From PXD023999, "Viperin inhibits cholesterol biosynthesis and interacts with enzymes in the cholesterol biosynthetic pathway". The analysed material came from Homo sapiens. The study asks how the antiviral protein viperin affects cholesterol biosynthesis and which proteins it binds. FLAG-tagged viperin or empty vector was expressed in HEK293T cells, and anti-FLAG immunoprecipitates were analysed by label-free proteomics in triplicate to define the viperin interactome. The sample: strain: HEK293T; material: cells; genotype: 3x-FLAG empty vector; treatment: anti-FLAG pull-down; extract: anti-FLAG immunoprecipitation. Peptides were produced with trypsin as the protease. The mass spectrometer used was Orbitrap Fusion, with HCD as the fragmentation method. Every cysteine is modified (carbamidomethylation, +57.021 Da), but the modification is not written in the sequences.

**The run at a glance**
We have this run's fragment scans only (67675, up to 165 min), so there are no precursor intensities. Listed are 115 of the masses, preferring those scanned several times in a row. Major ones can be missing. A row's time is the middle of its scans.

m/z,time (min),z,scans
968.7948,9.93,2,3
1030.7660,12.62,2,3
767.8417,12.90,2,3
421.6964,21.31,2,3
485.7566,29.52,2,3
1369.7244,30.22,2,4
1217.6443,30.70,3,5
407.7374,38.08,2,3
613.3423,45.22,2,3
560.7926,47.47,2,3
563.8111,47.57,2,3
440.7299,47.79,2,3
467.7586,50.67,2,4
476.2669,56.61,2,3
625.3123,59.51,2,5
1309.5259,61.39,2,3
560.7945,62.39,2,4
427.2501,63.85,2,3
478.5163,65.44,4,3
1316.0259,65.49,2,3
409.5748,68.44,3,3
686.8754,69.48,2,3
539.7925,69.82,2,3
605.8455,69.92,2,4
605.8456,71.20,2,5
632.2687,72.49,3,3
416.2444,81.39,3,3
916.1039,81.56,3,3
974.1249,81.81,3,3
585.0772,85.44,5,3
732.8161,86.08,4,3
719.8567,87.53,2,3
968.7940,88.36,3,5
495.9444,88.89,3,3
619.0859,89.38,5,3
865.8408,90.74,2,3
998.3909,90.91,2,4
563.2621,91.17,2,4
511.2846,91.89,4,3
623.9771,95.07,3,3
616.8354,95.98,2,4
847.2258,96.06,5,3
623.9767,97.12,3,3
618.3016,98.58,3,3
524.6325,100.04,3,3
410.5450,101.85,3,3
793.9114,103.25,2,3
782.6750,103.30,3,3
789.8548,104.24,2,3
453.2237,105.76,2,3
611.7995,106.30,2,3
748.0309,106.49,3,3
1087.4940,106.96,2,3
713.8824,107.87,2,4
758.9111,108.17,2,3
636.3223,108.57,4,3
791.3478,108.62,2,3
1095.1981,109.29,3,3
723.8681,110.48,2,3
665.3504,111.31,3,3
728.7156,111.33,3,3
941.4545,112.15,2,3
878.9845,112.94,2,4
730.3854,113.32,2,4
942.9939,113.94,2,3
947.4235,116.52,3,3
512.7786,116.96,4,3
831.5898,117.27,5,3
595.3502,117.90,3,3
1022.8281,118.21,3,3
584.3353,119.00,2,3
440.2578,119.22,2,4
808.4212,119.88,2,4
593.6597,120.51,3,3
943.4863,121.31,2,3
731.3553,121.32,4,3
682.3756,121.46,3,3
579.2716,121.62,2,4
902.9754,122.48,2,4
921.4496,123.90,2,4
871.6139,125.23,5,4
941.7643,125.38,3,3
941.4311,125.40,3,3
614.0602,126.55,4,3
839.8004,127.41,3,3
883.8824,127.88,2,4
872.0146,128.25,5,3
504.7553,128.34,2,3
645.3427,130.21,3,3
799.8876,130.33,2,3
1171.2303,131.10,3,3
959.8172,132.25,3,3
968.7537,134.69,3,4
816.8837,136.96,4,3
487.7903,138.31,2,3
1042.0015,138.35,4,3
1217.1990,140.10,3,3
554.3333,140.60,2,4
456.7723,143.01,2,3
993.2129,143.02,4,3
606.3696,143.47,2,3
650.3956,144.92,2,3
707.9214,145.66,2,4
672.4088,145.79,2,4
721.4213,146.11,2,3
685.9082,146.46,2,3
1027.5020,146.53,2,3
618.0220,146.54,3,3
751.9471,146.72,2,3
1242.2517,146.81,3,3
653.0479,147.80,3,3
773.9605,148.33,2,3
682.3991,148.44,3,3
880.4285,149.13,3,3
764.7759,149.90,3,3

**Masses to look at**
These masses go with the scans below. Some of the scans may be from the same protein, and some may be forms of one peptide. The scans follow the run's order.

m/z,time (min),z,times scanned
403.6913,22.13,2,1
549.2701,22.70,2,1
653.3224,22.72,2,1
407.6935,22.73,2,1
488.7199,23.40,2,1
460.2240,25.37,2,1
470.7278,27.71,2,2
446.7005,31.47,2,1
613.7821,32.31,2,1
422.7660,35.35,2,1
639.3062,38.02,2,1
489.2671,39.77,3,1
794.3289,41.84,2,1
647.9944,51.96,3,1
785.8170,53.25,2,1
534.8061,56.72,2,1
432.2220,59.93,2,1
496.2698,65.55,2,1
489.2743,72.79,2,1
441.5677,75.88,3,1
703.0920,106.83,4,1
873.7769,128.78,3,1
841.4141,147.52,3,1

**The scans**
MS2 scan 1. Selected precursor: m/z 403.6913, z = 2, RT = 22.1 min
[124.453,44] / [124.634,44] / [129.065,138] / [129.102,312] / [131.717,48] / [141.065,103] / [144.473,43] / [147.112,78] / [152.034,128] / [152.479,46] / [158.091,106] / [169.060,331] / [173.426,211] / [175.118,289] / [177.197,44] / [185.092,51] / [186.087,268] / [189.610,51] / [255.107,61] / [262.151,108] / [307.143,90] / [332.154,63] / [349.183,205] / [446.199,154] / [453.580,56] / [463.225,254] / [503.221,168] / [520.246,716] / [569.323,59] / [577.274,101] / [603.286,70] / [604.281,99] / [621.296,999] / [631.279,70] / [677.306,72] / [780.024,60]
Sequence: GQTGNSSR
Confidence: 99%
What each peak is: 158.091: a2; 169.060: b2-NH3; 175.118: y1; 186.087: b2; 262.151: y2; 332.154: y3-NH3; 349.183: y3; 446.199: y4-NH3; 463.225: y4; 503.221: y5-NH3; 520.246: y5; 603.286: y6-H2O; 621.296: y6

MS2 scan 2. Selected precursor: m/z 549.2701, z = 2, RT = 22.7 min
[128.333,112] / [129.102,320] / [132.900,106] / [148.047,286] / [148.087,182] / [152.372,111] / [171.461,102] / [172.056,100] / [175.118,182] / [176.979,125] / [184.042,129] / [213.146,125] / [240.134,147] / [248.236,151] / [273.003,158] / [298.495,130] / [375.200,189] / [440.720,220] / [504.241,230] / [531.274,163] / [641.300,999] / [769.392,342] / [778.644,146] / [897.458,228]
Sequence: AEQKHEAER
Confidence: 99%
What each peak is: 175.118: y1; 375.200: y3; 440.720: y7-NH3^2; 504.241: y4; 641.300: y5; 769.392: y6; 897.458: y7

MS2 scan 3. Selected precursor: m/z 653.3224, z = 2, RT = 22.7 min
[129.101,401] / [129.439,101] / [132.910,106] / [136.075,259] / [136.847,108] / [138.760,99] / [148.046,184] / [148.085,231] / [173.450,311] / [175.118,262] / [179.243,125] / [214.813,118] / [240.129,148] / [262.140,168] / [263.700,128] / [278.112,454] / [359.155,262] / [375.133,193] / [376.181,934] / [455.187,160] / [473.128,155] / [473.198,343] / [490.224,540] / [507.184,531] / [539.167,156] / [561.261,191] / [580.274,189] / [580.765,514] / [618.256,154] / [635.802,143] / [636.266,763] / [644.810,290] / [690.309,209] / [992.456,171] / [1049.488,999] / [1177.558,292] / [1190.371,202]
Sequence: KQGSSKEEQER
Confidence: 99%
What each peak is: 175.118: y1; 561.261: y4; 580.274: y10-H2O^2; 580.765: y10-NH3^2; 644.810: parent-NH3^2; 690.309: y5; 992.456: y8; 1049.488: y9; 1177.558: y10

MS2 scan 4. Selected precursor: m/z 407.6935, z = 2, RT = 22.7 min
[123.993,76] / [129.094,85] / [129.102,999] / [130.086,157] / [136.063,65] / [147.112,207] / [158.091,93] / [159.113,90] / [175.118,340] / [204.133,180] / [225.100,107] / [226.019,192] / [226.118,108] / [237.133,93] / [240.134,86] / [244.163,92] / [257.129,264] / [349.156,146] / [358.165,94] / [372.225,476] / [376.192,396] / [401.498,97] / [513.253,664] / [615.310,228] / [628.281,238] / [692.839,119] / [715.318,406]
Sequence: VSDHSNR
Confidence: 99%
What each peak is: 158.091: y1-NH3; 159.113: a2; 175.118: y1; 225.100: int. HS; 257.129: y4^2; 349.156: y6-H2O^2; 358.165: y6^2; 376.192: y3; 513.253: y4; 628.281: y5; 715.318: y6

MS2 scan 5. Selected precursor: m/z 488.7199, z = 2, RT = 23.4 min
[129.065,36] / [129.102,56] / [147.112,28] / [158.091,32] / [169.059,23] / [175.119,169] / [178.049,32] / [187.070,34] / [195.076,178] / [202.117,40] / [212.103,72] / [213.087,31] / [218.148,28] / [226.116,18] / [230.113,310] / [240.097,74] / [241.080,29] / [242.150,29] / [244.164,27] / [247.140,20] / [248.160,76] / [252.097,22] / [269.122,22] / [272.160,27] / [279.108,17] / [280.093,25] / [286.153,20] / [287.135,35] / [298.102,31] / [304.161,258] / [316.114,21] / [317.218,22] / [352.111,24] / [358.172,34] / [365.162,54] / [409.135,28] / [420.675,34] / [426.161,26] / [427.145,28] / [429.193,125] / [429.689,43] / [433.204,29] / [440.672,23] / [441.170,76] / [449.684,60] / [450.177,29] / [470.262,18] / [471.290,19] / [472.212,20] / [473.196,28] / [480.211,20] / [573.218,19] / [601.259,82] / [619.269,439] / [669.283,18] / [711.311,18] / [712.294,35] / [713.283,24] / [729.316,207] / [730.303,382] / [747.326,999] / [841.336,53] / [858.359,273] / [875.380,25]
Sequence: TQQEGEER
Confidence: 99%
What each peak is: 158.091: y1-NH3; 169.059: int. EG-H2O; 175.119: y1; 187.070: int. EG; 202.117: a2; 212.103: b2-H2O; 213.087: b2-NH3; 230.113: b2; 286.153: y2-H2O; 287.135: y2-NH3; 298.102: int. EGE-H2O; 304.161: y2; 316.114: int. EGE; 358.172: b3; 365.162: y6-H2O^2; 429.193: y7-H2O^2; 433.204: y3; 472.212: y4-H2O; 473.196: y4-NH3; 480.211: parent-NH3^2; 601.259: y5-H2O; 619.269: y5; 729.316: y6-H2O; 730.303: y6-NH3; 747.326: y6; 858.359: y7-NH3; 875.380: y7

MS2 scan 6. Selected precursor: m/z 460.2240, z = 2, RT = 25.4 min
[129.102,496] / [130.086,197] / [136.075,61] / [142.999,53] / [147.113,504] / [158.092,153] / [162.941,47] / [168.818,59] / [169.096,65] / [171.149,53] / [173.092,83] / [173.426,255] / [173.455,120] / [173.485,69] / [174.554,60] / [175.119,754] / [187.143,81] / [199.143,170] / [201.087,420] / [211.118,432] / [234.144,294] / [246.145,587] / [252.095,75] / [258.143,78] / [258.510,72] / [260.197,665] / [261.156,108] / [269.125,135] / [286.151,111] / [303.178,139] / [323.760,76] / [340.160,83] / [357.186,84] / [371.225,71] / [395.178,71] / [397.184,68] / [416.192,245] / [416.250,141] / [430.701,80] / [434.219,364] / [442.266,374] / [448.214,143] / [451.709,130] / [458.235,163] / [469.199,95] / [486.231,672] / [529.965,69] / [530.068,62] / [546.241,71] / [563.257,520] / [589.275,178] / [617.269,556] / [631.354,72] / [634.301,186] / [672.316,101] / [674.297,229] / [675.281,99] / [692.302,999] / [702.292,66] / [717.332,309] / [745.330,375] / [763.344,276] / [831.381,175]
Sequence: AREEMQR
Confidence: 99%
What each peak is: 158.092: y1-NH3; 175.119: y1; 211.118: b2-NH3; 286.151: y2-NH3; 303.178: y2; 340.160: b3-NH3; 357.186: b3; 416.192: y6-NH3^2; 434.219: y3; 451.709: parent-NH3^2; 458.235: a4; 486.231: b4; 563.257: y4; 589.275: a5; 617.269: b5; 674.297: y5-H2O; 675.281: y5-NH3; 692.302: y5; 717.332: a6; 745.330: b6; 831.381: y6-NH3

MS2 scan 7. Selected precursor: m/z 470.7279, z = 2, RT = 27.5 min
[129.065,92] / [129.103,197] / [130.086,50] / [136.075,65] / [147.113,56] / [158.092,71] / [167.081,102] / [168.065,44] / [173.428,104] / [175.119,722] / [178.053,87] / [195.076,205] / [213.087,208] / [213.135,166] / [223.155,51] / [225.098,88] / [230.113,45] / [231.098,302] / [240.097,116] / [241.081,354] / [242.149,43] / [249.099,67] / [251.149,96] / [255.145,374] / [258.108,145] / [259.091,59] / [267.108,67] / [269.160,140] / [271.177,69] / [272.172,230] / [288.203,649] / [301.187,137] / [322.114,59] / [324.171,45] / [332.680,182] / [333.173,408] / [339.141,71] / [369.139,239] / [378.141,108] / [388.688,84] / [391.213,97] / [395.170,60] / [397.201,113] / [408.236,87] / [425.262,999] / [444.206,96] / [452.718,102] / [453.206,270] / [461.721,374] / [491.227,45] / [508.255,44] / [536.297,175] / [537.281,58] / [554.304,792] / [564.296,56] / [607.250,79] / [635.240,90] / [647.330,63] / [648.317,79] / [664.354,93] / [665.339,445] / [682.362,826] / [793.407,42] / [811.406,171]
Sequence: EEQEHLR
Confidence: 99%
What each peak is: 158.092: y1-NH3; 175.119: y1; 223.155: int. HL-CO; 230.113: int. EQ-CO; 231.098: a2; 240.097: int. EQ-H2O; 241.081: b2-H2O; 249.099: int. EH-H2O; 251.149: int. HL; 258.108: int. EQ; 259.091: b2; 267.108: int. EH; 271.177: y2-NH3; 288.203: y2; 332.680: y5-H2O^2; 333.173: y5-NH3^2; 369.139: b3-H2O; 395.170: int. QEH; 397.201: y6-H2O^2; 408.236: y3-NH3; 425.262: y3; 461.721: parent-H2O^2; 508.255: int. QEHL; 536.297: y4-H2O; 537.281: y4-NH3; 554.304: y4; 635.240: b5-H2O; 664.354: y5-H2O; 665.339: y5-NH3; 682.362: y5; 811.406: y6

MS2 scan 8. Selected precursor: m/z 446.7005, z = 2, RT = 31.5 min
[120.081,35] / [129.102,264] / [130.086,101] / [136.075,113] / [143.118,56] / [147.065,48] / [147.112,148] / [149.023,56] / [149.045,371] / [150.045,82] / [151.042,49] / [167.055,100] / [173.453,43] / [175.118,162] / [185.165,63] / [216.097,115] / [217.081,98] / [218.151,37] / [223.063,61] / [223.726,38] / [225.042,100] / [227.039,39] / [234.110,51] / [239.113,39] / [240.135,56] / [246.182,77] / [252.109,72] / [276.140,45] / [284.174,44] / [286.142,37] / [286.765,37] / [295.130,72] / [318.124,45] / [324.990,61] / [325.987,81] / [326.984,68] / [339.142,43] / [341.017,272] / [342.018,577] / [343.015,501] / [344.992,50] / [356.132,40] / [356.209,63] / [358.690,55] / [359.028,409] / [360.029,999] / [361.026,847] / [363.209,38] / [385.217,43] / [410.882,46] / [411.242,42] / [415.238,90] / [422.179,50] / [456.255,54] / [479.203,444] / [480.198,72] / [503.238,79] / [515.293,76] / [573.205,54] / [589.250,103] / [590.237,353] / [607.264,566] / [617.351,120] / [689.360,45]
Sequence: DGIQGSCR
Confidence: 90%
What each peak is: 175.118: y1; 286.142: b3; 295.130: y5-H2O^2; 318.124: y2-NH3; 422.179: y3; 479.203: y4; 589.250: y5-H2O; 590.237: y5-NH3; 607.264: y5

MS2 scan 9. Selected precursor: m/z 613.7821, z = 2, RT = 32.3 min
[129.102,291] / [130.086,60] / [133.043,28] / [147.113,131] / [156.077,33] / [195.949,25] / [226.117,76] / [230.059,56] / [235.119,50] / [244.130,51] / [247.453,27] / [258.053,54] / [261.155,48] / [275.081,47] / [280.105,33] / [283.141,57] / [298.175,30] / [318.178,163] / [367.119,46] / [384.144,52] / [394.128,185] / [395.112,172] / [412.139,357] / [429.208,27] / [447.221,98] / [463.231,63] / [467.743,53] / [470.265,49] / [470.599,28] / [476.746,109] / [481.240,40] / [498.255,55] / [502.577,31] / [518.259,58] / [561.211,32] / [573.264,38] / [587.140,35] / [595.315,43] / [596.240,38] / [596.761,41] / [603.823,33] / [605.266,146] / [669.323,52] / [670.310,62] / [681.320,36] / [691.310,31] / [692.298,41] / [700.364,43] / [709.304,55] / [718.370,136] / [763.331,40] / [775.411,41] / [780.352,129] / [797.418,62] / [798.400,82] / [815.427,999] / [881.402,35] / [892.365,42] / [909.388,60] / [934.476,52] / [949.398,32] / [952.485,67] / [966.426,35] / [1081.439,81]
Sequence: CNHPSLAEGNK
Confidence: 99%
What each peak is: 129.102: y1-H2O; 130.086: y1-NH3; 133.043: a1; 147.113: y1; 235.119: int. HP; 244.130: y2-NH3; 258.053: b2-NH3; 261.155: y2; 275.081: b2; 298.175: int. PSL; 318.178: y3; 384.144: a3; 394.128: b3-H2O; 395.112: b3-NH3; 412.139: b3; 429.208: y4-H2O; 447.221: y4; 467.743: y9-H2O^2; 476.746: y9^2; 498.255: int. PSLAE; 518.259: y5; 605.266: parent-NH3^2; 700.364: y7-H2O; 709.304: b6; 718.370: y7; 780.352: b7; 797.418: y8-H2O; 798.400: y8-NH3; 815.427: y8; 892.365: b8-NH3; 909.388: b8; 934.476: y9-H2O; 952.485: y9

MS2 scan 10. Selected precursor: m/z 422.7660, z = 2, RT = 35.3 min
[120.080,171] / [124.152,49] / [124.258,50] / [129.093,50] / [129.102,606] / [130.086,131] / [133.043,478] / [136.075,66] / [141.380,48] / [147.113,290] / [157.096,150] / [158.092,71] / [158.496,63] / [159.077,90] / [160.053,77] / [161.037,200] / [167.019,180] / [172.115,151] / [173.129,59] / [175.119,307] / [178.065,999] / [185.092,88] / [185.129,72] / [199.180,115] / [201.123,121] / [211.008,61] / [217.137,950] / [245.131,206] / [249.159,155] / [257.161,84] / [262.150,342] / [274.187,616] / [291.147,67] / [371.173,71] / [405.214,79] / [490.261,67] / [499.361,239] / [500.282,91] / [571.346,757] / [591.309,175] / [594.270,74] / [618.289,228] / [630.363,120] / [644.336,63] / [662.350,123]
Sequence: none found

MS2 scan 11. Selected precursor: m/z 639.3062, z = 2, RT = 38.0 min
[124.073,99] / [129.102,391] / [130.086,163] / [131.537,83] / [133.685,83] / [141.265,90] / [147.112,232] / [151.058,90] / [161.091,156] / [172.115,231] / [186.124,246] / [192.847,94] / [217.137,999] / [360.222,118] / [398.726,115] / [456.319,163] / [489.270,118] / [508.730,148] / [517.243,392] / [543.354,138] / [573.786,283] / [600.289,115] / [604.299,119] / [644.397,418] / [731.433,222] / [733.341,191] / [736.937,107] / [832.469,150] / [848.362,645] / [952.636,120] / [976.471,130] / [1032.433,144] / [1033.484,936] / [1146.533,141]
Sequence: MLGKDEDENVK
Confidence: 99%
What each peak is: 129.102: y1-H2O; 130.086: y1-NH3; 147.112: y1; 186.124: int. GK; 217.137: a2; 360.222: y3; 489.270: y4; 508.730: y9-NH3^2; 517.243: y9^2; 573.786: y10^2; 604.299: y5; 733.341: y6; 848.362: y7; 976.471: y8; 1032.433: b9; 1033.484: y9

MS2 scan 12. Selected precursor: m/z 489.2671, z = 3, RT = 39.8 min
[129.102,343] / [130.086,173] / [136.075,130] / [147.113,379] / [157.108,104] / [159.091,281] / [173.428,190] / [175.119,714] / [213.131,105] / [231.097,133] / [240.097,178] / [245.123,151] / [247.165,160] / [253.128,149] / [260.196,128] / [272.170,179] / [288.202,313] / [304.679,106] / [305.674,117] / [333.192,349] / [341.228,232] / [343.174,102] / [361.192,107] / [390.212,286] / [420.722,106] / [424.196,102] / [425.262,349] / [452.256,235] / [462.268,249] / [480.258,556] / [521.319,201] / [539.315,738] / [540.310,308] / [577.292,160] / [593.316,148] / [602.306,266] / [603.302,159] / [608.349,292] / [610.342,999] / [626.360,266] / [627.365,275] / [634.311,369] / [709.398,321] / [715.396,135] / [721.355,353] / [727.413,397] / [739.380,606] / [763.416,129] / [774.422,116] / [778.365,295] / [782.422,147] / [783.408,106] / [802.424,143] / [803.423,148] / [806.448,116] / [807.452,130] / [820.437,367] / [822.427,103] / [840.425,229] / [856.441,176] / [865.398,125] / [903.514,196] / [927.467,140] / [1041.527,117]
Sequence: LRAPTSTEANHIR
Confidence: 99%
What each peak is: 157.108: y1-H2O; 175.119: y1; 213.131: y3^2; 231.097: int. TE; 288.202: y2; 304.679: b6-H2O^2; 305.674: y5^2; 341.228: b3; 361.192: y6-H2O^2; 420.722: y7^2; 425.262: y3; 521.319: b5-H2O; 539.315: y4; 593.316: y5-NH3; 608.349: b6-H2O; 610.342: y5; 626.360: b6; 709.398: b7-H2O; 727.413: b7; 739.380: y6; 822.427: y7-H2O; 840.425: y7; 856.441: b8; 927.467: y8; 1041.527: b10

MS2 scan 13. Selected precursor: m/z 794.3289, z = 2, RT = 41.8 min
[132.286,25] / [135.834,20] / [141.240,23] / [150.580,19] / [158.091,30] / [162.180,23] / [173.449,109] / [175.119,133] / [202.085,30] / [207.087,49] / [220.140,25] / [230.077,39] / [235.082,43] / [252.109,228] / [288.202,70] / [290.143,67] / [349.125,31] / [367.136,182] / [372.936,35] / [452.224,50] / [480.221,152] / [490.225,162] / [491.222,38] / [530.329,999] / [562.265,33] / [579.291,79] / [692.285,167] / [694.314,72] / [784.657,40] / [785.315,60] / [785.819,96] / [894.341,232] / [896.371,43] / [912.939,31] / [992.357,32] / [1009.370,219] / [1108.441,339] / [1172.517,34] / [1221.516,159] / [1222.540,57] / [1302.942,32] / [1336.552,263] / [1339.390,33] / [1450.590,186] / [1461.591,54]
Sequence: HNDIVDSDSDAEDR
Confidence: 99%
What each peak is: 158.091: y1-NH3; 175.119: y1; 230.077: int. ND; 235.082: b2-NH3; 252.109: b2; 290.143: y2; 349.125: b3-H2O; 367.136: b3; 452.224: a4; 480.221: b4; 490.225: y4; 562.265: b5-NH3; 579.291: b5; 692.285: y6; 694.314: b6; 785.315: parent-H2O^2; 785.819: parent-NH3^2; 894.341: y8; 896.371: b8; 1009.370: y9; 1108.441: y10; 1221.516: y11; 1336.552: y12; 1450.590: y13

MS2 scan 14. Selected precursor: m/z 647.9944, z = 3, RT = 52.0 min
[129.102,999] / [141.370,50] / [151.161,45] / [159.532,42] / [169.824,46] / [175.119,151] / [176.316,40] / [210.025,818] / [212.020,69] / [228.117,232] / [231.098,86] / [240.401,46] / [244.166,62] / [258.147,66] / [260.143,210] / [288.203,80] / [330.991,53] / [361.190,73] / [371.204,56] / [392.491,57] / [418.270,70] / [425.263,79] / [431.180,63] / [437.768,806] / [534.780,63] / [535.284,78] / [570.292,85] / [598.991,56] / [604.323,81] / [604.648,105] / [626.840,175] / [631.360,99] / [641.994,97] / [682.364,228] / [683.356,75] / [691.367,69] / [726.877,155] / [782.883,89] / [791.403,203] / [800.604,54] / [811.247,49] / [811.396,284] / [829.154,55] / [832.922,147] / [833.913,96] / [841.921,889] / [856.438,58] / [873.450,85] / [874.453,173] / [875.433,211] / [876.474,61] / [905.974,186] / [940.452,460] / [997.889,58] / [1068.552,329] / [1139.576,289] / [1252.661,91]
Against scan 7, the neutral mass is about 1001.52 Da heavier. The peaks in common include scan 7's y1, y2, y3, y5 and y6.
Sequence: MKTEAELAKEEQEHLR
Confidence: 99%
What each peak is: 175.119: y1; 231.098: int. TE; 258.147: int. KE; 260.143: b2; 288.203: y2; 361.190: b3; 425.263: y3; 431.180: int. TEAE; 534.780: y8^2; 535.284: y8^2+i; 570.292: y9^2; 626.840: y10^2; 641.994: parent-H2O^3; 682.364: y5; 691.367: y11^2; 726.877: y12^2; 782.883: y13-NH3^2; 791.403: y13^2; 811.396: y6; 832.922: y14-H2O^2; 841.921: y14^2; 856.438: b8-H2O; 875.433: b15-H2O^2; 905.974: y15^2; 940.452: y7; 1068.552: y8; 1139.576: y9; 1252.661: y10

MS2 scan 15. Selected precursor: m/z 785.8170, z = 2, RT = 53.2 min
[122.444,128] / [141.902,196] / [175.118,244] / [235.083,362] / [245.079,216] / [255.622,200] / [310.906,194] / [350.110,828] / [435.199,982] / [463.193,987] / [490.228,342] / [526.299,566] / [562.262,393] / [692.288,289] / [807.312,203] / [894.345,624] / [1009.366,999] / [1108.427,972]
Relative to scan 13, this peptide measures about 17.02 Da lighter. Shared peaks include that scan's y1, y4, y6, y8, y9 and y10. Shifted by that mass: scan 13's b2 to 235.083, b3 to 350.110, b4 to 463.193, b5 to 562.262.
Sequence: HN[Ammonia-loss]DIVDSDSDAEDR
Confidence: 75%
Other contenders: anything else (25%)
What each peak is: 175.118: y1; 235.083: b2; 245.079: int. ED; 350.110: b3; 435.199: a4; 463.193: b4; 490.228: y4; 562.262: b5; 692.288: y6; 807.312: y7; 894.345: y8; 1009.366: y9; 1108.427: y10

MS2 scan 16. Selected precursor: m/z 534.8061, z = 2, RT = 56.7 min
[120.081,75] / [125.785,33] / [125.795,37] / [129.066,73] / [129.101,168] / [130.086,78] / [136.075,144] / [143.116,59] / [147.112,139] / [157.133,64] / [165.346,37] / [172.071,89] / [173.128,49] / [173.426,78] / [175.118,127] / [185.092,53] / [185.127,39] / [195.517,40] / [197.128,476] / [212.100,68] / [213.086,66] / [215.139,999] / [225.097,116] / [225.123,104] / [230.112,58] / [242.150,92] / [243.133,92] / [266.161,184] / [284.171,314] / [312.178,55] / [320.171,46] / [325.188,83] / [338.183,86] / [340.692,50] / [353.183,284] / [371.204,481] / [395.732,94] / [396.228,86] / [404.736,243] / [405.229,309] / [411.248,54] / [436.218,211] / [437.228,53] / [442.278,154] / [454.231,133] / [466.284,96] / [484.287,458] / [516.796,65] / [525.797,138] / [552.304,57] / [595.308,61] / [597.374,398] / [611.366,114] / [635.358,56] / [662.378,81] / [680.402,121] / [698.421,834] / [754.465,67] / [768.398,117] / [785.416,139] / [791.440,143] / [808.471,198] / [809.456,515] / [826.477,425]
Sequence: EIQTLLSHK
Confidence: 99%
What each peak is: 129.101: y1-H2O; 130.086: y1-NH3; 147.112: y1; 215.139: a2; 225.097: int. SH; 225.123: b2-H2O; 230.112: int. QT; 242.150: int. IQ; 243.133: b2; 266.161: y2-H2O; 284.171: y2; 320.171: int. LSH-H2O; 338.183: int. LSH; 353.183: b3-H2O; 371.204: y3; 404.736: y7-H2O^2; 405.229: y7-NH3^2; 454.231: b4-H2O; 484.287: y4; 525.797: parent-H2O^2; 597.374: y5; 680.402: b6-H2O; 808.471: y7-H2O; 809.456: y7-NH3; 826.477: y7

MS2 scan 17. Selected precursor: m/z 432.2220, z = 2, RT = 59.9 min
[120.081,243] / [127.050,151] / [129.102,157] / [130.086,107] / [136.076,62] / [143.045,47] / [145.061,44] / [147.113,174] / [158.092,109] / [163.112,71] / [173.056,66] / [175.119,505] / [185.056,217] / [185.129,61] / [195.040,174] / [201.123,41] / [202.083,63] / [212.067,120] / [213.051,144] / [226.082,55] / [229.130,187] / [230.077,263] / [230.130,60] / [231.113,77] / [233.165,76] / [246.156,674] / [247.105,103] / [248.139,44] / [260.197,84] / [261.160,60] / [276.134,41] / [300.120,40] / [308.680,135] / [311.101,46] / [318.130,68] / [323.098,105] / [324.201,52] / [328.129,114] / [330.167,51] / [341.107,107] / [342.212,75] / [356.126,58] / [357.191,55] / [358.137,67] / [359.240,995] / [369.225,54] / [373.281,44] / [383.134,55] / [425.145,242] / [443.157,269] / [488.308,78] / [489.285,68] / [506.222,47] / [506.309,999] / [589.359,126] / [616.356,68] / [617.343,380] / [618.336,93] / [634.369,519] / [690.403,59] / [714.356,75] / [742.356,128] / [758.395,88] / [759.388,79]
Sequence: DNQFLAR
Confidence: 99%
What each peak is: 120.081: Imm-F; 158.092: y1-NH3; 175.119: y1; 185.129: int. LA; 202.083: a2; 212.067: b2-H2O; 213.051: b2-NH3; 229.130: y2-NH3; 230.077: b2; 233.165: int. FL-CO; 246.156: y2; 248.139: int. QF-CO; 261.160: int. FL; 276.134: int. QF; 341.107: b3-NH3; 342.212: y3-NH3; 358.137: b3; 359.240: y3; 489.285: y4-NH3; 506.309: y4; 617.343: y5-NH3; 634.369: y5

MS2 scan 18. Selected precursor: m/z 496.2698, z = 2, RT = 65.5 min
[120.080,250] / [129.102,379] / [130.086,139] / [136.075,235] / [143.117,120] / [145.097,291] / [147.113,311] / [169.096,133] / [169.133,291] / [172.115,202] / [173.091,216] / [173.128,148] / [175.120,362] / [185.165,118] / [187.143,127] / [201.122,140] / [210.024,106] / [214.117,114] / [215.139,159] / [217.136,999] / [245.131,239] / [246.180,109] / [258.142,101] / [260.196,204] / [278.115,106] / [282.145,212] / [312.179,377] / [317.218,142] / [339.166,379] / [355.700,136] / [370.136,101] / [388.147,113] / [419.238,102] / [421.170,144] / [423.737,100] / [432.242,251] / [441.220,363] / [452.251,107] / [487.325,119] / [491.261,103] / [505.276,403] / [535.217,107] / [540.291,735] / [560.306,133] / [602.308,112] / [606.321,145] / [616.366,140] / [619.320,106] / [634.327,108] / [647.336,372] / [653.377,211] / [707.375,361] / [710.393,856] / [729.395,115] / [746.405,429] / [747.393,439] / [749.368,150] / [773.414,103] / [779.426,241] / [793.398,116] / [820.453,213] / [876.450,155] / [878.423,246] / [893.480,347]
Sequence: [Gln->pyro-Glu]-QAVGLVEHR
Confidence: 95%
What each peak is: 175.120: y1; 282.145: b3; 312.179: y2; 339.166: b4; 355.700: y6^2; 432.242: y8-NH3^2; 441.220: y3; 452.251: b5; 540.291: y4; 653.377: y5; 710.393: y6

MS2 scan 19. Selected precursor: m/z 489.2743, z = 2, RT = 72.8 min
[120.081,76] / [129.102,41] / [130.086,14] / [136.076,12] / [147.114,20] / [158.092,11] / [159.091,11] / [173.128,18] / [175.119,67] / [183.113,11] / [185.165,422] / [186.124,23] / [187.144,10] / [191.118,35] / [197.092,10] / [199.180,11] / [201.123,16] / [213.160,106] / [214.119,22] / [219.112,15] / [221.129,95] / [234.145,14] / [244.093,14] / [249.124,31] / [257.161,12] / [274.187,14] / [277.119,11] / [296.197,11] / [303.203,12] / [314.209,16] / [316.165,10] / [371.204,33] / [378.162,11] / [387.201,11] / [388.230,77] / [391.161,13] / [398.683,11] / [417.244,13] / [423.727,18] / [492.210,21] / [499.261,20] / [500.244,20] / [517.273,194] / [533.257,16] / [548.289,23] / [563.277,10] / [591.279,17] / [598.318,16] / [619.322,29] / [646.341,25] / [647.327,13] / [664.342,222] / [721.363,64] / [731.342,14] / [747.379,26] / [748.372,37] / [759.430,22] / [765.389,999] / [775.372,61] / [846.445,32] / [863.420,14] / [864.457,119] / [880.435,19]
Sequence: LVTFENVR
Confidence: 99%
What each peak is: 120.081: Imm-F; 158.092: y1-NH3; 173.128: int. VT-CO; 175.119: y1; 183.113: int. VT-H2O; 185.165: a2; 201.123: int. VT; 213.160: b2; 221.129: int. TF-CO; 244.093: int. EN; 249.124: int. TF; 257.161: y2-NH3; 274.187: y2; 277.119: int. FE; 296.197: b3-H2O; 314.209: b3; 371.204: y3-NH3; 388.230: y3; 391.161: int. FEN; 423.727: y7-H2O^2; 492.210: int. TFEN; 499.261: y4-H2O; 500.244: y4-NH3; 517.273: y4; 664.342: y5; 747.379: y6-H2O; 765.389: y6; 846.445: y7-H2O; 864.457: y7
Probably co-isolated: VNFAMNVGK [z=2] - 147.114: y1; 214.119: b2; 303.203: y3; 417.244: y4; 548.289: y5; 619.322: y6; 880.435: y8

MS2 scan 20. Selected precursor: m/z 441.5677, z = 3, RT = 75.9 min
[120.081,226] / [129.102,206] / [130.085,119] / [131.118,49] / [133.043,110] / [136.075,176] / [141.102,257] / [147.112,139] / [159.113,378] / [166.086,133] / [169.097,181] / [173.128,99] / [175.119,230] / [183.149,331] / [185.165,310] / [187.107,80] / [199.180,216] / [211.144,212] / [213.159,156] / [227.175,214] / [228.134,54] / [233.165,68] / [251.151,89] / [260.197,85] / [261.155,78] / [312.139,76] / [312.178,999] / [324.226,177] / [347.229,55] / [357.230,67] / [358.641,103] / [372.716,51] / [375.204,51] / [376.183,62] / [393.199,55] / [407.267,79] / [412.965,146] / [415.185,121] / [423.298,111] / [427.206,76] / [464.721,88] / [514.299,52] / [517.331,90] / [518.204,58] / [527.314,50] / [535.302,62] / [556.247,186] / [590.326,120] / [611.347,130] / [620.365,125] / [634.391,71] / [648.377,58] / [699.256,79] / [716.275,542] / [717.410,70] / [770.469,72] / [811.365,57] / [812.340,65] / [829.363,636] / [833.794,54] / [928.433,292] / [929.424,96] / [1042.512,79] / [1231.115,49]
Sequence: APLLVLCEDHR
Confidence: 99%
What each peak is: 133.043: Imm-C(cam); 141.102: a2; 169.097: b2; 175.119: y1; 183.149: int. PL-CO; 185.165: int. LV-CO; 199.180: int. LL-CO; 211.144: int. PL; 213.159: int. LV; 227.175: int. LL; 312.178: y2; 324.226: int. PLL; 358.641: y5^2; 415.185: y6^2; 423.298: int. PLLV; 427.206: y3; 464.721: y7^2; 556.247: y4; 699.256: y5-NH3; 716.275: y5; 812.340: y6-NH3; 829.363: y6; 928.433: y7

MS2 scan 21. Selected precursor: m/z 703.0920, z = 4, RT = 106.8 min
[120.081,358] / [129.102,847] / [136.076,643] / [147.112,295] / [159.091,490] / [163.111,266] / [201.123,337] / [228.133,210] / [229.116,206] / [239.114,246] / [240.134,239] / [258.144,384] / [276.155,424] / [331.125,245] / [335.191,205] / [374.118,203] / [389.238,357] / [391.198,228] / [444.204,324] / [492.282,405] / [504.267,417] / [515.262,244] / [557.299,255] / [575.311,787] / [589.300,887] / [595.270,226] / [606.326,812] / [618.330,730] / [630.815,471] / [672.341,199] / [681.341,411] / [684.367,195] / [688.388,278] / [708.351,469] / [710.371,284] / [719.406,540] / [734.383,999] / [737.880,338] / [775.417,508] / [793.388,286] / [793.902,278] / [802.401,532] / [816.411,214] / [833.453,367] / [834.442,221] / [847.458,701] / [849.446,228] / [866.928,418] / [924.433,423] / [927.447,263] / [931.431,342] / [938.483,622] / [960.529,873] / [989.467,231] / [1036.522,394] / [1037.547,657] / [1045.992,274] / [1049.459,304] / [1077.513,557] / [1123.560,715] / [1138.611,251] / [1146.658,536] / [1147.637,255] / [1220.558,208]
Sequence: KSIYNLNEDEELTHYGQSLADIEK
Confidence: 99%
What each peak is: 129.102: y1-H2O; 136.076: Imm-Y; 147.112: y1; 201.123: int. SI; 228.133: int. NL; 229.116: int. DI; 239.114: int. TH; 258.144: y2-H2O; 276.155: y2; 374.118: int. EDE; 389.238: y3; 391.198: int. IYN; 492.282: b4; 504.267: y4; 515.262: int. LTHY; 557.299: y5-H2O; 575.311: y5; 589.300: b5-NH3; 595.270: b10-NH3^2; 606.326: b5; 630.815: y11^2; 672.341: y12-H2O^2; 681.341: y12^2; 688.388: y6; 719.406: b6; 737.880: y13^2; 775.417: y7; 793.388: y14-H2O^2; 793.902: y14-NH3^2; 802.401: y14^2; 816.411: b7-NH3; 833.453: b7; 866.928: y15^2; 924.433: y16^2; 1045.992: y18^2; 1077.513: b9; 1123.560: y10

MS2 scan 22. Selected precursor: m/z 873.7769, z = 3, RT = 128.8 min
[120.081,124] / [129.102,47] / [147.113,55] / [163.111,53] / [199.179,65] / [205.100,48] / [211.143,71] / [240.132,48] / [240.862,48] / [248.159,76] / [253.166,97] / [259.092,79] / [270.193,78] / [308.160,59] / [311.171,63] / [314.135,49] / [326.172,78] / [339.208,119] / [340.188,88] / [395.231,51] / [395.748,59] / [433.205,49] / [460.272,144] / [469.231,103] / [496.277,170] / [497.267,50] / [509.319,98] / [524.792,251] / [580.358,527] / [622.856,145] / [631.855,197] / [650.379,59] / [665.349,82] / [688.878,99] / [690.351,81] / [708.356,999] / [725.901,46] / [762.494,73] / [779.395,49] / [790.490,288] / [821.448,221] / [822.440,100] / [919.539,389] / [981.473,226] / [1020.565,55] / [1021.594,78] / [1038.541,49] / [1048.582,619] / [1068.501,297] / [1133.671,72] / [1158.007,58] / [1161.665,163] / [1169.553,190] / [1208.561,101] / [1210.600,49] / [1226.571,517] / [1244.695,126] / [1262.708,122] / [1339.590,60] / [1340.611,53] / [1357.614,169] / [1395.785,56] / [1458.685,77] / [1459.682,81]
Sequence: LRPAAAPLEELTMGTSCLPDTFTK
Confidence: 99%
What each peak is: 120.081: Imm-F; 129.102: y1-H2O; 147.113: y1; 211.143: int. PL; 240.132: y4-NH3^2; 248.159: y2; 253.166: b2-NH3; 259.092: int. EE; 270.193: b2; 311.171: int. PAAA; 314.135: int. PDT; 326.172: int. LPD; 339.208: b7^2; 340.188: int. PLE; 395.231: y3; 395.748: b8^2; 460.272: b9^2; 469.231: int. PLEE; 496.277: y4; 509.319: b5; 524.792: b10^2; 580.358: b6; 622.856: b12-H2O^2; 631.855: b12^2; 690.351: y6-H2O; 708.356: y6; 725.901: b14^2; 762.494: a8; 790.490: b8; 821.448: y7; 919.539: b9; 981.473: y8; 1048.582: b10; 1068.501: y9; 1133.671: a11; 1161.665: b11; 1169.553: y10; 1208.561: y11-H2O; 1226.571: y11; 1244.695: b12-H2O; 1262.708: b12; 1339.590: y12-H2O; 1357.614: y12

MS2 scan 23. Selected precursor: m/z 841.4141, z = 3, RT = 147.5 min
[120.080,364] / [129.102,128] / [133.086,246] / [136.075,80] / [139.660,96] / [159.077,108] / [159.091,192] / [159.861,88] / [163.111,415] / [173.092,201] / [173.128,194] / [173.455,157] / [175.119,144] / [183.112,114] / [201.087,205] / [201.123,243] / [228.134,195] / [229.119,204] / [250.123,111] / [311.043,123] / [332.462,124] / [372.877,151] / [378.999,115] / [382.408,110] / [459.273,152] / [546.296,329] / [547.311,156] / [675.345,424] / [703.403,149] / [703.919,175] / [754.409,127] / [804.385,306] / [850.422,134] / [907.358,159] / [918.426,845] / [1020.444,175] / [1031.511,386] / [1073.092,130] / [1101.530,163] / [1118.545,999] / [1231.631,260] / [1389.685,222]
Sequence: AEFEDLDSLLSALSLNEESLGNR
Confidence: 99%
What each peak is: 120.080: Imm-F; 159.077: int. SA; 173.092: a2; 173.128: int. SL-CO; 175.119: y1; 183.112: int. SL-H2O; 201.087: b2; 201.123: int. SL; 228.134: int. LN; 229.119: int. DL; 459.273: y4; 546.296: y5; 675.345: y6; 804.385: y7; 907.358: b8; 918.426: y8; 1020.444: b9; 1031.511: y9; 1101.530: y10-NH3; 1118.545: y10; 1231.631: y11; 1389.685: y13

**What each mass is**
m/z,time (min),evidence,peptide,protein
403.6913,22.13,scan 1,GQTGNSSR,EIF4B
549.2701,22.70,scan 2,AEQKHEAER,CWC25
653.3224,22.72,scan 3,KQGSSKEEQER,NOP14
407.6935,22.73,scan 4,VSDHSNR,SEC31A (or a close relative)
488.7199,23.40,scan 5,TQQEGEER,NOP14
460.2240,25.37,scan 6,AREEMQR,CWC25
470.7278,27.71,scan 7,EEQEHLR,NOP14
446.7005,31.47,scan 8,DGIQGSCR,GTF3C1
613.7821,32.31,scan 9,CNHPSLAEGNK,NOP14
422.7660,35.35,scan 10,not assigned,-
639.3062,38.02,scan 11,MLGKDEDENVK,NOP14
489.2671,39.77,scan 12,LRAPTSTEANHIR,NOP14
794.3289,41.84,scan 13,HNDIVDSDSDAEDR,NOP14
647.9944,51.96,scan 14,MKTEAELAKEEQEHLR,NOP14
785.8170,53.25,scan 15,HN[Ammonia-loss]DIVDSDSDAEDR (uncertain),"NOP14, if the peptide is right"
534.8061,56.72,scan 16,EIQTLLSHK,NOP14
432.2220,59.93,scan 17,DNQFLAR,NOP14
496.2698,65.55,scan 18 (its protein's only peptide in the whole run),[Gln->pyro-Glu]-QAVGLVEHR,URI1 (rests on one peptide)
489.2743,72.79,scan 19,LVTFENVR,SEC31A
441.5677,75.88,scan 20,APLLVLCEDHR,EHMT1
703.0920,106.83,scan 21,KSIYNLNEDEELTHYGQSLADIEK,NOP14
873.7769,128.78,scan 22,LRPAAAPLEELTMGTSCLPDTFTK,GTF3C1
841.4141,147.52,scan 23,AEFEDLDSLLSALSLNEESLGNR,EIF4B

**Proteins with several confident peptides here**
- Scans 1 and 23: 2 peptides of Eukaryotic translation initiation factor 4B (EIF4B, P23588). These scans cover residues 142-164 and 538-545 of its 611 residues.
- Scans 2 and 6: 2 peptides of Pre-mRNA-splicing factor CWC25 homolog (CWC25, Q9NXE8). These scans cover residues 26-34 and 49-55 of its 425 residues.
- Scans 3, 5, 7, 9, 11, 12, 13, 14, 16, 17 and 21: 11 peptides of Nucleolar protein 14 (NOP14, P78316). These scans cover residues 116-153, 176-183, 227-235, 272-287, 297-307, 457-467, 672-684, 779-789 and 810-816 of its 857 residues. Scan 15 may belong here too.
- Scans 4 and 19: 2 peptides of Protein transport protein Sec31A (SEC31A, O94979). These scans cover residues 207-213 and 404-411 of its 1220 residues. 1 of the peptides could also come from a close relative.
- Scans 8 and 22: 2 peptides of General transcription factor 3C polypeptide 1 (GTF3C1, Q12789). These scans cover residues 108-115 and 1688-1711 of its 2109 residues.